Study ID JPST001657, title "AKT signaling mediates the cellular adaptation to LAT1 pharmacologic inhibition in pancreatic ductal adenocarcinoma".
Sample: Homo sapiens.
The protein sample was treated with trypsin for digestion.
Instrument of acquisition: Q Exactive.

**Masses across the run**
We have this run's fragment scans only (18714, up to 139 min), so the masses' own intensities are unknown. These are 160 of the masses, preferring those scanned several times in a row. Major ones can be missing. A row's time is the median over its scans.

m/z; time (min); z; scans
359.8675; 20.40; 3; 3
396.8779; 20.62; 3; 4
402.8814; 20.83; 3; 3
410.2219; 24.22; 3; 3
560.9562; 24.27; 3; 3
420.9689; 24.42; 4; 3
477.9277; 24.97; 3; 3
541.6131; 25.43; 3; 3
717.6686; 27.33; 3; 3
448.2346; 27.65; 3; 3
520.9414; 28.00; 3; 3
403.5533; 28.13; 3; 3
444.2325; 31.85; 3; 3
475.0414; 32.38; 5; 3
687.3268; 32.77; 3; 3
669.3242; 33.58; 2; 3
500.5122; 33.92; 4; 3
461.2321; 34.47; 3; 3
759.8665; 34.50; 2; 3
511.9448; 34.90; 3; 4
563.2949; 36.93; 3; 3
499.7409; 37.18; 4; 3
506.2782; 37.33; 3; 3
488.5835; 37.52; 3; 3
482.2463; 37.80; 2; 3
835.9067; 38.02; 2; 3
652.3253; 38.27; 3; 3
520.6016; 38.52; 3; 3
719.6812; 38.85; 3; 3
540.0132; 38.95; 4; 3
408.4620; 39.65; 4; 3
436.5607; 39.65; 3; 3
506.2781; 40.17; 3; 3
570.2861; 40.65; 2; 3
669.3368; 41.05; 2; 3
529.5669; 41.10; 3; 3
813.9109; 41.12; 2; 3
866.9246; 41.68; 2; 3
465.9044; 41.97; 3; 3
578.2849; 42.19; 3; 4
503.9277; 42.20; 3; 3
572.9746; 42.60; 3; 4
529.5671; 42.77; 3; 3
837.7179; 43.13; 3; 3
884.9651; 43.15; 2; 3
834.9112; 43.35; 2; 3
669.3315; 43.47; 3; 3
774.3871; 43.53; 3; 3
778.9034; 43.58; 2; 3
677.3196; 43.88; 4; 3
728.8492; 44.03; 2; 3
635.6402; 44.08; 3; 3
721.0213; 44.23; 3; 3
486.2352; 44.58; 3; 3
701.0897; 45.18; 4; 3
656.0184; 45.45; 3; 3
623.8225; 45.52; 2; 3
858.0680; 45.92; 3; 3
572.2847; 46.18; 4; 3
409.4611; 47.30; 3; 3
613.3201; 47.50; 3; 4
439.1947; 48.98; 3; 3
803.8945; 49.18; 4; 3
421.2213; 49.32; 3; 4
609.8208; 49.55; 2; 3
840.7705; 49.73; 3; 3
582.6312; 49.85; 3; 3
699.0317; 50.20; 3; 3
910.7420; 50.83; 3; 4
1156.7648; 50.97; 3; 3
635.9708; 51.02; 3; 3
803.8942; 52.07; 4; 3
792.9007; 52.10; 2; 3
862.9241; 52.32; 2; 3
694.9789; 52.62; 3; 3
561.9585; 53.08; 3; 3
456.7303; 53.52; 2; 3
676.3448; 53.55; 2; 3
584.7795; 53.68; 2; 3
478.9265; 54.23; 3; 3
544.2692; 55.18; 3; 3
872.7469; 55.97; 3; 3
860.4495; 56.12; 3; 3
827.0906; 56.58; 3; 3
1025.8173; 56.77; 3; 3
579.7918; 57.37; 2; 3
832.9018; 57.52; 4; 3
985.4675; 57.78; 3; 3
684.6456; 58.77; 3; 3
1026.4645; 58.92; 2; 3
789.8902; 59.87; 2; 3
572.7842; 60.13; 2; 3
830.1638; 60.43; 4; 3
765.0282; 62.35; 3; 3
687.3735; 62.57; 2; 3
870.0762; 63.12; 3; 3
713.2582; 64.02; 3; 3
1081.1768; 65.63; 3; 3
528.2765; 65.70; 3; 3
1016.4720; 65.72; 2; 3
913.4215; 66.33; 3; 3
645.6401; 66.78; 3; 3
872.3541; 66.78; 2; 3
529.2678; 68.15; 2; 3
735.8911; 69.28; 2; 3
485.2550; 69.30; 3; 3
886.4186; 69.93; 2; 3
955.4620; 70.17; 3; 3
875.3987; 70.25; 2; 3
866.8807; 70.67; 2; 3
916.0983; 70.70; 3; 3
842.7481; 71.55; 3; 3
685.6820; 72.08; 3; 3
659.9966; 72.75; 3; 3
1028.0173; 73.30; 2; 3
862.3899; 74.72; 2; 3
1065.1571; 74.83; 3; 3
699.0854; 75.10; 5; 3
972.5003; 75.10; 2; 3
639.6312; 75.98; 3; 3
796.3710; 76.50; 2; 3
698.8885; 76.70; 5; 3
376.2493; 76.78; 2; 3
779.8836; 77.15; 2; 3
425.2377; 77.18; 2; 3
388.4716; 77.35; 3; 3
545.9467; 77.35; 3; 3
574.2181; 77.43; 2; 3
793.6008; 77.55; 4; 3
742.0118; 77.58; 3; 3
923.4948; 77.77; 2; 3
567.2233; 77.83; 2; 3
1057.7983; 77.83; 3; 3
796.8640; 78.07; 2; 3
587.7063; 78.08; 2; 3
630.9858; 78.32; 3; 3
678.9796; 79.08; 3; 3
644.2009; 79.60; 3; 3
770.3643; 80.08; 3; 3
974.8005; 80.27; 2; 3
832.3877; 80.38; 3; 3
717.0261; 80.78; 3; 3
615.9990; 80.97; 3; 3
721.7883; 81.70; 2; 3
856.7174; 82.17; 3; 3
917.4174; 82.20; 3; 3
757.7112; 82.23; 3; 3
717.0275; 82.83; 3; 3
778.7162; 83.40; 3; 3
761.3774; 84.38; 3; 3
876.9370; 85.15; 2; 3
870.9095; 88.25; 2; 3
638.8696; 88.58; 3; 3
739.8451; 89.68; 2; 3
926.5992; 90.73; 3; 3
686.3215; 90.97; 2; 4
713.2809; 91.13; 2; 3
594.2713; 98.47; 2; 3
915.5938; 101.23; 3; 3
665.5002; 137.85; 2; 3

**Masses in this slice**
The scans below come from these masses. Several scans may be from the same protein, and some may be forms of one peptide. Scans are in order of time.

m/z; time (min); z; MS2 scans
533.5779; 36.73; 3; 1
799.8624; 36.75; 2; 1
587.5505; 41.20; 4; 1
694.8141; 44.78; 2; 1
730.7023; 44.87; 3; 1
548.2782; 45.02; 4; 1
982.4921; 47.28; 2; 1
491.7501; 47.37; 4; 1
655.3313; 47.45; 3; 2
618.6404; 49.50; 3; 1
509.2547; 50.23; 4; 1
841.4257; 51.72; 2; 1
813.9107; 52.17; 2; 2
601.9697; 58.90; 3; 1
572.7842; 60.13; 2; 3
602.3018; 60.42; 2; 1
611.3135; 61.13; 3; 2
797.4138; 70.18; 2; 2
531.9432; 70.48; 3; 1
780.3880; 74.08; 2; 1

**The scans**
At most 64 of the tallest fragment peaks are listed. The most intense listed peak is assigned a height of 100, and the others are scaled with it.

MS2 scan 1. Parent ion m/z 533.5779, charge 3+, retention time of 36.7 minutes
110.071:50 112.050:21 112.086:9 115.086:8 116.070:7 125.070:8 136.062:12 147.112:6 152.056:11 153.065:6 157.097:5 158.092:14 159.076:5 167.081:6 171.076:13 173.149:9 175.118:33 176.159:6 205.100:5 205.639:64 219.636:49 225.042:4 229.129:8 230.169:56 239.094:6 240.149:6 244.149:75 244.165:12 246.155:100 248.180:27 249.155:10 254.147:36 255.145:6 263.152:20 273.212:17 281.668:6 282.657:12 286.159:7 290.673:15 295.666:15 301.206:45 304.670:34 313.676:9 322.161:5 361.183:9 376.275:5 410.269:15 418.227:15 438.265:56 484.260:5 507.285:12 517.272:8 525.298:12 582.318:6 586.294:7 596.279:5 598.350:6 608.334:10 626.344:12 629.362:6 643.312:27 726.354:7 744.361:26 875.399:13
Shortlist: {"(+229.16)-AHSTMTGS(+79.97)GVDAR": "99%"}
Fragment assignments:
110.071: imm. H
112.086: imm. R-17
157.097: int GV
158.092: y1-17
159.076: int TG
175.118: y1
219.636: b2^2
229.129: y2-17
230.169: tag ion
246.155: y2
254.147: b3-18^2
263.152: b3^2
273.212: a1
301.206: b1
304.670: b4-18^2
313.676: b4^2
322.161: y7-98^2
361.183: y3
410.269: a2
438.265: b2
507.285: b3-18
517.272: y5
525.298: b3
586.294: y6-98
598.350: a4
608.334: b4-18
626.344: b4
643.312: y7-98
744.361: y8-98
875.399: y9-98

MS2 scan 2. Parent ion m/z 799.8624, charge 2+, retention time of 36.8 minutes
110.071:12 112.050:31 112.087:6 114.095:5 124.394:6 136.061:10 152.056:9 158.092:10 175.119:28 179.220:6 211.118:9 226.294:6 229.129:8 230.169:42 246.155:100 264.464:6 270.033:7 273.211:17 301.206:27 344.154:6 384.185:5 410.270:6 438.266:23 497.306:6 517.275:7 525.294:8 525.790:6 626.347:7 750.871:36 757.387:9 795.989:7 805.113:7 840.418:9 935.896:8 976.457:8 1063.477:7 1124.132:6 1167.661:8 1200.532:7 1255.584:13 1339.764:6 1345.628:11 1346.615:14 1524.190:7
The same neutral mass as scan 1, at another charge and at about the same time. A modification may sit on another residue here, which would move the fragments between the two sites. Shared peaks include that scan's b1, b2, b3, b4, y1, y2 and y5.
Shortlist: {"(+229.16)-AHSTMT(+79.97)GSGVDAR": "50%", "(+229.16)-AHSTMTGS(+79.97)GVDAR": "45%"}
Localization is not certain.
Fragment assignments, taking the likeliest candidate:
110.071: imm. H
112.087: imm. R-17
158.092: y1-17
175.119: y1
229.129: y2-17
230.169: tag ion
246.155: y2
273.211: a1
301.206: b1
344.154: y3-17
410.270: a2
438.266: b2
497.306: a3
517.275: y5
525.294: b3
626.347: b4
750.871: parent-98^2
757.387: b5
840.418: b6-98
976.457: y10-98
1063.477: y11-98
1200.532: y12-98
1255.584: b11-98

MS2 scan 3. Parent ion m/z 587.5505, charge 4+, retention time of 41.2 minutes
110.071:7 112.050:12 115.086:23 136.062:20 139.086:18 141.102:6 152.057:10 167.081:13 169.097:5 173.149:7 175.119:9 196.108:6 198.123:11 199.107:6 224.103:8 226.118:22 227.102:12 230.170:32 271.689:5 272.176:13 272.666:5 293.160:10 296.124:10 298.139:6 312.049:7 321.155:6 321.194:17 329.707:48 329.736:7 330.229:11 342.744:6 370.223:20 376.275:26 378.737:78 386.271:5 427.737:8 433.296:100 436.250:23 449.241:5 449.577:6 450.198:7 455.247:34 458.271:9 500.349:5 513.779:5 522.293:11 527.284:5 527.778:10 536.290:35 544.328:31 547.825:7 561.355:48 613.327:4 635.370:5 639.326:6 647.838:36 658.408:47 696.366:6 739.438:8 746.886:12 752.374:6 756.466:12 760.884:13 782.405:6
Shortlist: {"(+229.16)-RRVN(+0.98)DAEPGS(+79.97)PEAPQGK(+229.16)": "70%", "other": "30%"}
Fragment assignments:
141.102: int AP-28
169.097: int AP
198.123: int PQ-28
199.107: int EP-28
226.118: int PQ
227.102: int EP
230.170: tag ion
271.689: b2^2
272.666: y3-17^2
298.139: int AEP
321.194: y4-17^2
329.707: y4^2
370.223: b4-17^2
376.275: y1
378.737: b4^2
386.271: b1
427.737: b5-17^2
433.296: y2
436.250: b5^2
527.284: b7-18^2
527.778: b7-17^2
536.290: b7^2
544.328: y3-17
561.355: y3
613.327: b9^2
647.838: b10-98^2
658.408: y4
696.366: b11-98^2
739.438: b4-17
756.466: b4
760.884: b12-98^2

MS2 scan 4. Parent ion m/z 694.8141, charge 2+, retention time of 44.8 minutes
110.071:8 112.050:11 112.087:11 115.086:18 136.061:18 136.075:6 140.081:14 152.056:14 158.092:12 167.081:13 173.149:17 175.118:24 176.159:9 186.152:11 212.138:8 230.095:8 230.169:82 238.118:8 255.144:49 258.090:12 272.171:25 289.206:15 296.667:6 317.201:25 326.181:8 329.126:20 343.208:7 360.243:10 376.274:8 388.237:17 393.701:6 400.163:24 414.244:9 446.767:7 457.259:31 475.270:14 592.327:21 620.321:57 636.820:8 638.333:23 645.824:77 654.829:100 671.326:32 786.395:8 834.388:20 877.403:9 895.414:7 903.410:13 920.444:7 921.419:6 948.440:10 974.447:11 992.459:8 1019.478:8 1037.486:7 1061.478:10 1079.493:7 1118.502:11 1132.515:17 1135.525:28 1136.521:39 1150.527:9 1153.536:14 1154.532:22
Shortlist: {"(+229.16)-SAS(+79.97)YPC(+57.02)AAPR": "99%"}
Fragment assignments:
112.087: imm. R-17
136.075: imm. Y
158.092: y1-17
175.118: y1
230.095: int PC(+57.02)-28
230.169: tag ion
255.144: y2-17
258.090: int PC(+57.02)
272.171: y2
289.206: a1
317.201: b1
326.181: y3-17
329.126: int PC(+57.02)A
343.208: y3
360.243: a2
388.237: b2
400.163: int PC(+57.02)AA
414.244: y4
457.259: b3-98
620.321: b4-98
645.824: parent-98^2
671.326: y6
834.388: y7
877.403: b6-98
903.410: y8-98
948.440: b7-98
974.447: y9-98
1019.478: b8-98

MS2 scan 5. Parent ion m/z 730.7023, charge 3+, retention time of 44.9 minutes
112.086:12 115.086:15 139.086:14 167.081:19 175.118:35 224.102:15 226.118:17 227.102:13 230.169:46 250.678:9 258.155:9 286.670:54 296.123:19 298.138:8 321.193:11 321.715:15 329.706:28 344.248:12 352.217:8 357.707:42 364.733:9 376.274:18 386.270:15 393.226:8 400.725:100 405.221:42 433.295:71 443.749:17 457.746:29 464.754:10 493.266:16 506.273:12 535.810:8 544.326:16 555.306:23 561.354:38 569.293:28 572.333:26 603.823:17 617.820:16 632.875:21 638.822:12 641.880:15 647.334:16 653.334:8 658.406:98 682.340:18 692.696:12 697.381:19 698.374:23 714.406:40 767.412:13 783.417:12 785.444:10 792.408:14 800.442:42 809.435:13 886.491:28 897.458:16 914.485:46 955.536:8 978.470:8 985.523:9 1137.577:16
Shortlist: {"(+229.16)-RVNDAEPGS(+79.97)PEAPQGK(+229.16)": "99%"}
Fragment assignments:
112.086: imm. R-17
226.118: int PQ
227.102: int EP
230.169: tag ion
298.138: int AEP
321.193: y4-17^2
329.706: y4^2
357.707: b4^2
376.274: y1
386.270: b1
393.226: b5^2
433.295: y2
457.746: b6^2
506.273: b7^2
544.326: y3-17
561.354: y3
569.293: b9-98^2
617.820: b10-98^2
658.406: y4
682.340: b11-98^2
697.381: b4-17
714.406: b4
785.444: b5
886.491: a6
897.458: b6-17
914.485: b6
955.536: y7
1137.577: b9-98

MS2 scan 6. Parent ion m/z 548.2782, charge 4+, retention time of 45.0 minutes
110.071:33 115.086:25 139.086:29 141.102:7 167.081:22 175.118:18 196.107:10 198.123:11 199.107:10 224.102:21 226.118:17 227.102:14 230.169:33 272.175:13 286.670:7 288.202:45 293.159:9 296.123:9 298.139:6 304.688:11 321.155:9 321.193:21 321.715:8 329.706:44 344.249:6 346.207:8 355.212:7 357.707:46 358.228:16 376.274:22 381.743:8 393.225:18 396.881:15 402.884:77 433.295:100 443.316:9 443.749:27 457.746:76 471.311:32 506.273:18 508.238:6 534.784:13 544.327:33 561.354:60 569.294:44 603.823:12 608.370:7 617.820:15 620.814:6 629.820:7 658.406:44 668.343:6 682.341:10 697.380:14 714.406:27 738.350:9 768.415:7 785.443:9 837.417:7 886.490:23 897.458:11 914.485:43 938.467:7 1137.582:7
Same neutral mass as scan 5, at another charge and at about the same time. Shared peaks include that scan's b6, b6^2, b7^2, y1, y2, y3, y4 and y4^2.
Shortlist: {"(+229.16)-RVNDAEPGS(+79.97)PEAPQGK(+229.16)": "99%"}
Fragment assignments:
198.123: int PQ-28
199.107: int EP-28
226.118: int PQ
227.102: int EP
230.169: tag ion
298.139: int AEP
321.193: y4-17^2
329.706: y4^2
357.707: b4^2
376.274: y1
393.225: b5^2
433.295: y2
457.746: b6^2
506.273: b7^2
534.784: b8^2
544.327: y3-17
561.354: y3
569.294: b9-98^2
617.820: b10-98^2
658.406: y4
682.341: b11-98^2
697.380: b4-17
714.406: b4
768.415: b5-17
785.443: b5
886.490: a6
897.458: b6-17
914.485: b6
1137.582: b9-98

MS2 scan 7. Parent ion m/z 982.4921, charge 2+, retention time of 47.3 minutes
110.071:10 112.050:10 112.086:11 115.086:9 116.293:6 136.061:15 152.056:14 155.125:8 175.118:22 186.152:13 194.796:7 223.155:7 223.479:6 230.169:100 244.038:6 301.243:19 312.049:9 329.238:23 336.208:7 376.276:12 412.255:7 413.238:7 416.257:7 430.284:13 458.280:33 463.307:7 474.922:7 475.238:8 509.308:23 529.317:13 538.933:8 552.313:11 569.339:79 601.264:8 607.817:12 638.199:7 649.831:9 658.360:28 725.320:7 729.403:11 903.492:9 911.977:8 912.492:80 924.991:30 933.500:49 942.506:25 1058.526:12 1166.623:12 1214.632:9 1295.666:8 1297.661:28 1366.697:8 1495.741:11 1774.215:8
Shortlist: {"(+229.16)-VEAEAGGSGART(+79.97)PPLSR": "99%"}
Fragment assignments:
112.086: imm. R-17
175.118: y1
230.169: tag ion
301.243: a1
329.238: b1
430.284: a2
458.280: b2
529.317: b3
552.313: y5-17
569.339: y5
607.817: b11^2
658.360: b4
729.403: b5
933.500: parent-98^2
1058.526: b10
1214.632: b11
1297.661: b12-98

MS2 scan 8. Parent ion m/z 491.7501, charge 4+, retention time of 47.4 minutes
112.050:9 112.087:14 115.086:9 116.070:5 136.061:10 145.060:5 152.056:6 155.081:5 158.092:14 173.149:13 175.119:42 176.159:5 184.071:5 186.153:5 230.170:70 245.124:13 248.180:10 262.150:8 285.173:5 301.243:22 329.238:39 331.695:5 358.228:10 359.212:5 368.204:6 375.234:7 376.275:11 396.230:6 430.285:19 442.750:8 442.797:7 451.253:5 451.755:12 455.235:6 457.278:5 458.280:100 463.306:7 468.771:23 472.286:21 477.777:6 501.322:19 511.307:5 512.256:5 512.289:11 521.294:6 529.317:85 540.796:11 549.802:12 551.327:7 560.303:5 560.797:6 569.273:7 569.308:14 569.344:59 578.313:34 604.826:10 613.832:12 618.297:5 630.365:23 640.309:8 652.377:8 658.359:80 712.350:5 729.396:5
Same neutral mass as scan 7, in a different charge state and at about the same time. Shared peaks include scan 7's b1, b2, b3, b4, b5, y1 and y5.
Shortlist: {"(+229.16)-VEAEAGGSGART(+79.97)PPLSR": "95%"}
Fragment assignments:
112.087: imm. R-17
145.060: int GS
158.092: y1-17
175.119: y1
230.170: tag ion
245.124: y2-17
262.150: y2
285.173: y5^2
301.243: a1
329.238: b1
375.234: y3
430.285: a2
458.280: b2
468.771: y9-98^2
472.286: y4
501.322: a3
511.307: b3-18
512.289: y10-98^2
529.317: b3
540.796: y11-98^2
551.327: y5-18
569.308: y12-98^2
569.344: y5
604.826: y13-98^2
618.297: y12^2
630.365: a4
652.377: y6-98
658.359: b4
729.396: b5

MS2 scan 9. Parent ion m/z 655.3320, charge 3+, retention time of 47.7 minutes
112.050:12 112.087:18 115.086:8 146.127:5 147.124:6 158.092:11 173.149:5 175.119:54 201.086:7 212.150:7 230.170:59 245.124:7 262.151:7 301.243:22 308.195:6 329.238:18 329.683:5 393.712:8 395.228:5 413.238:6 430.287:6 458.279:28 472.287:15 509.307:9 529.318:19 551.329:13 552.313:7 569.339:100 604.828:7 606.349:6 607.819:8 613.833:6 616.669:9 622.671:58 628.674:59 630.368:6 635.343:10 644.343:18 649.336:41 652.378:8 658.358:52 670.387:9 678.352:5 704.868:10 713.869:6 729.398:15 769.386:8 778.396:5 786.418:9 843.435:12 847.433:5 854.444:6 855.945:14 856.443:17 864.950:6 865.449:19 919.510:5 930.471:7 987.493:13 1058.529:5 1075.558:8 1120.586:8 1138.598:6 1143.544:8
The same neutral mass as scan 8, in a different charge state and at about the same time. The peaks in common include that scan's b2, b3, b4, b5, y1, y2, y4 and y5.
Shortlist: {"(+229.16)-VEAEAGGSGART(+79.97)PPLSR": "99%"}
Fragment assignments:
112.087: imm. R-17
158.092: y1-17
175.119: y1
201.086: int EA
230.170: tag ion
245.124: y2-17
262.151: y2
301.243: a1
308.195: int PPL
329.238: b1
395.228: int PPLS
430.287: a2
458.279: b2
472.287: y4
529.318: b3
551.329: y5-18
552.313: y5-17
569.339: y5
604.828: y13-98^2
607.819: b11^2
622.671: parent-98^3
630.368: a4
652.378: y6-98
658.358: b4
704.868: y15-98^2
729.398: b5
769.386: y16-98^2
786.418: b6
843.435: b7
930.471: b8
987.493: b9
1058.529: b10

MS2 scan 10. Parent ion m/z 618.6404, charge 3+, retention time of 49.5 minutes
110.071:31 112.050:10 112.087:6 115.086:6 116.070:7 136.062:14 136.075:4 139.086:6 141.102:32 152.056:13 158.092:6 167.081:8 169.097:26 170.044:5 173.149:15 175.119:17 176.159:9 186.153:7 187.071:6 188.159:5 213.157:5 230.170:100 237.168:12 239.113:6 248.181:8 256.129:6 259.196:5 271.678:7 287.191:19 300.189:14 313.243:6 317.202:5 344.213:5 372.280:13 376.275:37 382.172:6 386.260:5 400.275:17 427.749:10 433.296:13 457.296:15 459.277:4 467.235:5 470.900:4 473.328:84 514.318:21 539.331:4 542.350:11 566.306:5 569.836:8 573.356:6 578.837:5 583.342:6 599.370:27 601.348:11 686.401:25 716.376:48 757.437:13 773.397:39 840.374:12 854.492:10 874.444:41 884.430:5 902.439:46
Shortlist: {"(+229.16)-GLGGSDGEPASGS(+79.97)PK(+229.16)": "99%"}
Fragment assignments:
141.102: int PA-28
169.097: int PA
187.071: int GE
230.170: tag ion
237.168: y2^2
256.129: int PAS
259.196: a1
271.678: y3-98^2
287.191: b1
300.189: y4-98^2
372.280: a2
376.275: y1
400.275: b2
427.749: y7-98^2
457.296: b3
473.328: y2
514.318: b4
542.350: y3-98
573.356: a5
583.342: b5-18
599.370: y4-98
601.348: b5
686.401: y5-98
716.376: b6
757.437: y6-98
773.397: b7
854.492: y7-98
874.444: a8
884.430: b8-18
902.439: b8

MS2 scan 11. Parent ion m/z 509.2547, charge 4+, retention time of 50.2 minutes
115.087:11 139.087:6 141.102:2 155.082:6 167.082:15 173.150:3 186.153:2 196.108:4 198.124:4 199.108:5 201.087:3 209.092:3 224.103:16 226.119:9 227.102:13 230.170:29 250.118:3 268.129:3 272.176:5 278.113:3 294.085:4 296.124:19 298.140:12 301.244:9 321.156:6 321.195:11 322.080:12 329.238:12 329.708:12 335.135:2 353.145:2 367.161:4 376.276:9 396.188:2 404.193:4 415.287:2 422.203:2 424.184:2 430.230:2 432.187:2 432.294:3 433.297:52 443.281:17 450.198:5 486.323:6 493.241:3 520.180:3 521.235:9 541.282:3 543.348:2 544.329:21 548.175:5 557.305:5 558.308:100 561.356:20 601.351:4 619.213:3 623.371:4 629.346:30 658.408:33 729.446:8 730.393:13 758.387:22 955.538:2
Relative to scan 6, the neutral mass is about 156.09 Da lighter. Shared peaks include that scan's y1, y2, y3, y4 and y4^2. Shifted by that mass: scan 6's b4 to 558.308 (b3 here), b5 to 629.346 (b4 here), b6 to 758.387 (b5 here).
Shortlist: {"(+229.16)-VNDAEPGS(+79.97)PEAPQGK(+229.16)": "99%"}
Fragment assignments:
155.082: int PG
198.124: int PQ-28
199.108: int EP-28
201.087: int AE
209.092: int EP-18
226.119: int PQ
227.102: int EP
230.170: tag ion
298.140: int AEP
301.244: a1
321.195: y4-17^2
322.080: int PGS(+79.97)
329.238: b1
329.708: y4^2
376.276: y1
415.287: a2
433.297: y2
443.281: b2
541.282: b3-17
543.348: y3-18
544.329: y3-17
548.175: int PGS(+79.97)PE
558.308: b3
561.356: y3
601.351: a4
619.213: int PGS(+79.97)PEA
629.346: b4
658.408: y4
729.446: y5
730.393: a5
758.387: b5
955.538: y7

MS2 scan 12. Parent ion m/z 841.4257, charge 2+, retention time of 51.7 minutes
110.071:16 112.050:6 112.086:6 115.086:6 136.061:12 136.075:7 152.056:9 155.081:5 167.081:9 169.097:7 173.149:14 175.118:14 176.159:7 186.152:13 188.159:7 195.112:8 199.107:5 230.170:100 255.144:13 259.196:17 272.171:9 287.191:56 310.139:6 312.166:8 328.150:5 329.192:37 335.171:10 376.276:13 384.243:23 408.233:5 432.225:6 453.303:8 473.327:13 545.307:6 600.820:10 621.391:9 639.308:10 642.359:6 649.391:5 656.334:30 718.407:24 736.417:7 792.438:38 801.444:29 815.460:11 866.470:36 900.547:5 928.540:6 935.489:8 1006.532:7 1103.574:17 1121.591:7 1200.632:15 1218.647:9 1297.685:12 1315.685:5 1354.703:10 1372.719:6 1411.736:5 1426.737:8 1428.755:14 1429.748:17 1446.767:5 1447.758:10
Shortlist: {"(+229.16)-GPPPAS(+79.97)PIPTEGPR": "99%"}
Fragment assignments:
112.086: imm. R-17
155.081: int GP
169.097: int PA
175.118: y1
195.112: int PP
199.107: int PT
230.170: tag ion
255.144: y2-17
259.196: a1
272.171: y2
287.191: b1
310.139: int PTE-18
312.166: y3-17
328.150: int PTE
329.192: y3
384.243: b2
453.303: a3
600.820: y12-98^2
621.391: a5
639.308: y6-17
649.391: b5
656.334: y6
718.407: b6-98
792.438: parent-98^2
815.460: b7-98
866.470: y8
928.540: b8-98
935.489: y9-98
1006.532: y10-98
1103.574: y11-98
1200.632: y12-98
1297.685: y13-98

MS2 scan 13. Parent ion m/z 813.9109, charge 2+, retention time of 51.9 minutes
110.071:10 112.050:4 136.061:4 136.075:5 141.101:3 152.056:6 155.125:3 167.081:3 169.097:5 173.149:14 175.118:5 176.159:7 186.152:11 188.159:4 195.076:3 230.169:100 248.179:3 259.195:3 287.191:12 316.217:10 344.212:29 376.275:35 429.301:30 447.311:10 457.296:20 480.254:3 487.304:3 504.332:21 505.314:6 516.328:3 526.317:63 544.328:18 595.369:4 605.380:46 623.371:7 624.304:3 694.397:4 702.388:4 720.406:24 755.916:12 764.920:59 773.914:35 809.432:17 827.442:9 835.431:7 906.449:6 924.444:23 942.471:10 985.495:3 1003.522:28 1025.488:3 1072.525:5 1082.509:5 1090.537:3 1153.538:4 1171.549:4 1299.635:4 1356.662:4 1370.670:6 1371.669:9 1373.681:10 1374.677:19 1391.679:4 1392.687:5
Shortlist: {"(+229.16)-GGLS(+79.97)PANDTGAK(+229.16) picked at isotope +1": "60%", "(+229.16)-GGLSPAN(+0.98)DT(+79.97)GAK(+229.16)": "30%"}
Fragment assignments, taking the likeliest candidate:
230.169: tag ion
259.195: a1
287.191: b1
316.217: a2
344.212: b2
376.275: y1
429.301: a3
447.311: y2
457.296: b3
487.304: y3-17
504.332: y3
526.317: b4-98
605.380: y4
623.371: b5-98
720.406: y5

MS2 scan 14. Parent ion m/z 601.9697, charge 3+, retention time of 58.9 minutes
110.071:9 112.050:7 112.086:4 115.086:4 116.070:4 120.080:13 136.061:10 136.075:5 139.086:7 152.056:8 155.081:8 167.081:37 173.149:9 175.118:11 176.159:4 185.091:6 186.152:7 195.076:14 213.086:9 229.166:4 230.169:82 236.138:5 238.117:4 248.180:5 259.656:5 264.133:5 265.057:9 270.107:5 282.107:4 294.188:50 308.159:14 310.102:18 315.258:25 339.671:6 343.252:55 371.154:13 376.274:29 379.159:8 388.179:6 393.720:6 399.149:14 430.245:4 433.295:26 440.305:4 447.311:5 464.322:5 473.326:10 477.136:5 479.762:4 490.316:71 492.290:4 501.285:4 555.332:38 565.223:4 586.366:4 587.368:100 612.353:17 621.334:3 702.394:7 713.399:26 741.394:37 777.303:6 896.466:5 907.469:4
Shortlist: {"(+229.16)-LPN(+0.98)GEPS(+79.97)PDPGGK(+229.16)": "90%"}
Fragment assignments:
155.081: int PG
185.091: int PN(+0.98)-28
213.086: int PN(+0.98)
230.169: tag ion
265.057: int PS(+79.97)
270.107: int PN(+0.98)G
294.188: y4^2
315.258: a1
343.252: b1
376.274: y1
399.149: int PN(+0.98)GE
433.295: y2
440.305: b2
477.136: int PS(+79.97)PD
490.316: y3
555.332: b3
587.368: y4
612.353: b4
702.394: y5
713.399: a5
741.394: b5
907.469: b7-98

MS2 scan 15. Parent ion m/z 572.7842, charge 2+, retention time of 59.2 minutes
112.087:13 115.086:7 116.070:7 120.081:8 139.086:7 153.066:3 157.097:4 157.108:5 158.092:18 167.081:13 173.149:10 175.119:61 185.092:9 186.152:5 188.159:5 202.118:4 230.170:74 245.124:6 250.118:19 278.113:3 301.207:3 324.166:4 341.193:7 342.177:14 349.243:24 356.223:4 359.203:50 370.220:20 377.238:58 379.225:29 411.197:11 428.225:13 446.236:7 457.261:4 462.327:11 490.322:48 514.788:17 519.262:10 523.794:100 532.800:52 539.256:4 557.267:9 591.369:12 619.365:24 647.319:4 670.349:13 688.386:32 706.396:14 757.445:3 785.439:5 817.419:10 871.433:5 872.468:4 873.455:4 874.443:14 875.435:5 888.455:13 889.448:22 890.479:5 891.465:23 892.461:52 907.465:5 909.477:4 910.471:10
Shortlist: {"(+229.16)-FLES(+79.97)PSR": "99%"}
Fragment assignments:
112.087: imm. R-17
120.081: imm. F
157.097: int PS-28
157.108: y1-18
158.092: y1-17
167.081: int PS-18
175.119: y1
185.092: int PS
230.170: tag ion
245.124: y2-17
341.193: y3-18
342.177: y3-17
349.243: a1
359.203: y3
377.238: b1
428.225: y4-98
462.327: a2
490.322: b2
523.794: parent-98^2
557.267: y5-98
591.369: a3
619.365: b3
670.349: y6-98
688.386: b4-98
785.439: b5-98
872.468: b6-98

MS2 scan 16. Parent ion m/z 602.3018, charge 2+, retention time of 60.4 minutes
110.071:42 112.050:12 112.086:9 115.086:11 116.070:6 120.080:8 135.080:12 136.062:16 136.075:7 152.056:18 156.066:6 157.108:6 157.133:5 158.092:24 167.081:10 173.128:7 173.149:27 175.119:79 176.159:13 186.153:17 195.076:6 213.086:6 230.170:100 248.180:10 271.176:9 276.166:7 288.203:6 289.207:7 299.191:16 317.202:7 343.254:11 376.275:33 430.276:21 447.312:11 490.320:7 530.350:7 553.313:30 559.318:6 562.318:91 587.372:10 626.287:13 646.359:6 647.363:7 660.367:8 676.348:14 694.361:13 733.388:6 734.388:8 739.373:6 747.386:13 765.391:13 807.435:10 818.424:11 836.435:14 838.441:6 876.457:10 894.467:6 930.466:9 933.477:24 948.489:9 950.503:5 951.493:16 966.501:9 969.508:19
Shortlist: {"(+229.16)-S(+79.97)FTEAAIR": "98%"}
Fragment assignments:
112.086: imm. R-17
120.080: imm. F
157.108: y1-18
158.092: y1-17
175.119: y1
230.170: tag ion
271.176: y2-17
288.203: y2
430.276: y4
553.313: parent-98^2
559.318: y5
660.367: y6
676.348: b4-98
747.386: b5-98
807.435: y7
818.424: b6-98

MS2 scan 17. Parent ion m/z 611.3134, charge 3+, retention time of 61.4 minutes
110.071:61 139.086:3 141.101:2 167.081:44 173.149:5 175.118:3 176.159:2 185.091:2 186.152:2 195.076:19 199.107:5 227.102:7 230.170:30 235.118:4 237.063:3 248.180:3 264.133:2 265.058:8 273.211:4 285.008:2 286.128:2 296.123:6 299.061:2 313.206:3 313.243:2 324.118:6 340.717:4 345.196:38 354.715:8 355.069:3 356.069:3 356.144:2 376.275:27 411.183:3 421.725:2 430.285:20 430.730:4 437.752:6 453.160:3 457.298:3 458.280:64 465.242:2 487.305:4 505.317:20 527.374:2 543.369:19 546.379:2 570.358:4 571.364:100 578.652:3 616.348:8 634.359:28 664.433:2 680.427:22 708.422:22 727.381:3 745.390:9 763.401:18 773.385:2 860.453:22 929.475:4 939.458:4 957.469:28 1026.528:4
Shortlist: {"(+229.16)-DLLHPS(+79.97)PEEEK(+229.16)": "99%"}
Fragment assignments:
110.071: imm. H
199.107: int PE-28
227.102: int PE
230.170: tag ion
235.118: int HP
237.063: int PS(+79.97)-28
265.058: int PS(+79.97)
345.196: b1
354.715: b4^2
356.144: int PEE
376.275: y1
421.725: y5-18^2
430.285: a2
430.730: y5^2
437.752: b6-98^2
458.280: b2
465.242: y6-98^2
487.305: y2-18
505.317: y2
543.369: a3
571.364: b3
578.652: parent-98^3
616.348: y3-18
634.359: y3
680.427: a4
708.422: b4
745.390: y4-18
763.401: y4
860.453: y5
929.475: y6-98
1026.528: y7-98

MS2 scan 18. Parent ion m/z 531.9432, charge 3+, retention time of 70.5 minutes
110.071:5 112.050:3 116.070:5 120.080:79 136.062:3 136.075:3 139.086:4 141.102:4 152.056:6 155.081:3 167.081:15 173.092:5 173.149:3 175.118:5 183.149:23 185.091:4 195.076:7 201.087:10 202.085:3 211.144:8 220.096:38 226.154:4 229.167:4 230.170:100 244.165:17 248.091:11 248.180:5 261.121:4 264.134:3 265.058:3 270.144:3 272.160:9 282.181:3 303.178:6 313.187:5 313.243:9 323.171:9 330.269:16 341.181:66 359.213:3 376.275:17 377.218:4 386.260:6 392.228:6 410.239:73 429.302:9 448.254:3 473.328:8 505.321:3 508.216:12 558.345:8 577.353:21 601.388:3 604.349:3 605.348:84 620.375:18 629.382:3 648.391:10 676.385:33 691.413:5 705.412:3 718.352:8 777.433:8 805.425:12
Shortlist: {"(+229.16)-DFLAMFS(+79.97)PK(+229.16)": "85%", "other": "15%"}
Fragment assignments:
120.080: imm. F
230.170: tag ion
376.275: y1
473.328: y2
577.353: a3
605.348: b3
648.391: a4
676.385: b4

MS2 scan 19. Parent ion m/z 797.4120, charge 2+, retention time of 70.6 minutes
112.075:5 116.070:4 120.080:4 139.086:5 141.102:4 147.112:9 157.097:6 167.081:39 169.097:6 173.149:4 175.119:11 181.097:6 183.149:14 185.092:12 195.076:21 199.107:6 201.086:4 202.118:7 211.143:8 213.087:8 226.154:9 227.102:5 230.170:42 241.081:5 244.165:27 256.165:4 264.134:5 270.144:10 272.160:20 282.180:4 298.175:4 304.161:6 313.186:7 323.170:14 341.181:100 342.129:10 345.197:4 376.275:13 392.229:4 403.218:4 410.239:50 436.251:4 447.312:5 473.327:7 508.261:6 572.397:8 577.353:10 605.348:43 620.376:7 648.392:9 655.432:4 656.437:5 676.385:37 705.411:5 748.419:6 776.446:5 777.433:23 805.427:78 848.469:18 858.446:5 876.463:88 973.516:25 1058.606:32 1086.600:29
Same neutral mass as scan 18, at another charge and at about the same time. The peaks in common include scan 18's b3, b4, y1 and y2.
Shortlist: {"(+229.16)-DFLAMFS(+79.97)PK(+229.16)": "90%"}
Fragment assignments:
120.080: imm. F
230.170: tag ion
345.197: b1
376.275: y1
473.327: y2
577.353: a3
605.348: b3
648.392: a4
676.385: b4
748.419: parent-98^2

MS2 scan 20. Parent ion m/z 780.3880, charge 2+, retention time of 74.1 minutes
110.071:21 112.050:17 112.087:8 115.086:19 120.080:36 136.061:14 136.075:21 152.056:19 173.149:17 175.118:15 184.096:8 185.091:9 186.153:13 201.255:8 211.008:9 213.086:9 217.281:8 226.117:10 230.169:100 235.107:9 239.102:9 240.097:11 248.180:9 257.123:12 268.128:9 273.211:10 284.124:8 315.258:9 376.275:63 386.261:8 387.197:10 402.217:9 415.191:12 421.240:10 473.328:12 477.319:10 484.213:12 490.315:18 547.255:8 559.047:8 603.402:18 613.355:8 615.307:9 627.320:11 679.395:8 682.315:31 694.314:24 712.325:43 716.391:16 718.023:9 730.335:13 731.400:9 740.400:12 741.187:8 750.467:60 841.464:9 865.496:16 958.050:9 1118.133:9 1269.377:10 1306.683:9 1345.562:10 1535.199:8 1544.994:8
Shortlist: unknown

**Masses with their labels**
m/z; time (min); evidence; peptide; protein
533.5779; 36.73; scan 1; (+229.16)-AHSTMTGS(+79.97)GVDAR; ATG9A
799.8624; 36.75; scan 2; (+229.16)-AHSTMT(+79.97)GSGVDAR (site uncertain); ATG9A
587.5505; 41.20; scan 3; (+229.16)-RRVN(+0.98)DAEPGS(+79.97)PEAPQGK(+229.16) (uncertain); DDX51, if the peptide is right
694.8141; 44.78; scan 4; (+229.16)-SAS(+79.97)YPC(+57.02)AAPR; ATG9A
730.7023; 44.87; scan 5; (+229.16)-RVNDAEPGS(+79.97)PEAPQGK(+229.16); DDX51
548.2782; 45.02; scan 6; (+229.16)-RVNDAEPGS(+79.97)PEAPQGK(+229.16); DDX51
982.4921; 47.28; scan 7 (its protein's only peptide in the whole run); (+229.16)-VEAEAGGSGART(+79.97)PPLSR; TSC22D4 (rests on one peptide)
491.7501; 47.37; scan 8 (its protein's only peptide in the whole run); (+229.16)-VEAEAGGSGART(+79.97)PPLSR; TSC22D4 (rests on one peptide)
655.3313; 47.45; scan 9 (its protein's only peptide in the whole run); (+229.16)-VEAEAGGSGART(+79.97)PPLSR; TSC22D4 (rests on one peptide)
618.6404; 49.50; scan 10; (+229.16)-GLGGSDGEPASGS(+79.97)PK(+229.16); PCNX3
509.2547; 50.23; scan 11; (+229.16)-VNDAEPGS(+79.97)PEAPQGK(+229.16); DDX51
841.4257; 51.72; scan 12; (+229.16)-GPPPAS(+79.97)PIPTEGPR; PCNX3
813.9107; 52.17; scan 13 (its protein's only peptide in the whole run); (+229.16)-GGLS(+79.97)PANDTGAK(+229.16) picked at isotope +1 (modification uncertain); NMT1 (rests on one peptide)
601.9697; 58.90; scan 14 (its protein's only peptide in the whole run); (+229.16)-LPN(+0.98)GEPS(+79.97)PDPGGK(+229.16); TSC22D4 (rests on one peptide)
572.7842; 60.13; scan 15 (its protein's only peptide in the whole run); (+229.16)-FLES(+79.97)PSR; YEATS2 (rests on one peptide)
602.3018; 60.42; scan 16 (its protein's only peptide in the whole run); (+229.16)-S(+79.97)FTEAAIR; SSX2IP (rests on one peptide)
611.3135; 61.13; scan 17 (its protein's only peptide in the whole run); (+229.16)-DLLHPS(+79.97)PEEEK(+229.16); RPS27 (rests on one peptide)
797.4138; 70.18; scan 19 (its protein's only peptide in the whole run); (+229.16)-DFLAMFS(+79.97)PK(+229.16); LPXN (rests on one peptide)
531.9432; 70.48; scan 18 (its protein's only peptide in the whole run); (+229.16)-DFLAMFS(+79.97)PK(+229.16); LPXN (rests on one peptide)
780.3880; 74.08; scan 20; not assigned; -

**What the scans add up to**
- Scans 1, 2 and 4: 2 peptides of Autophagy-related protein 9A (ATG9A, Q7Z3C6). These scans cover residues 668-680 and 759-768 of its 839 residues.
- Scans 5, 6 and 11: 2 peptides of ATP-dependent RNA helicase DDX51 (DDX51, Q8N8A6). These scans cover residues 75-90 of its 666 residues. Scan 3 may belong here too.
- Scans 7, 8, 9 and 14: 2 peptides of TSC22 domain family protein 4 (TSC22D4, Q9Y3Q8). These scans cover residues 43-55 and 218-234 of its 395 residues.
- Scans 10 and 12: 2 peptides of Pecanex-like protein 3 (PCNX3, Q9H6A9). These scans cover residues 1904-1917 and 1943-1957 of its 2034 residues.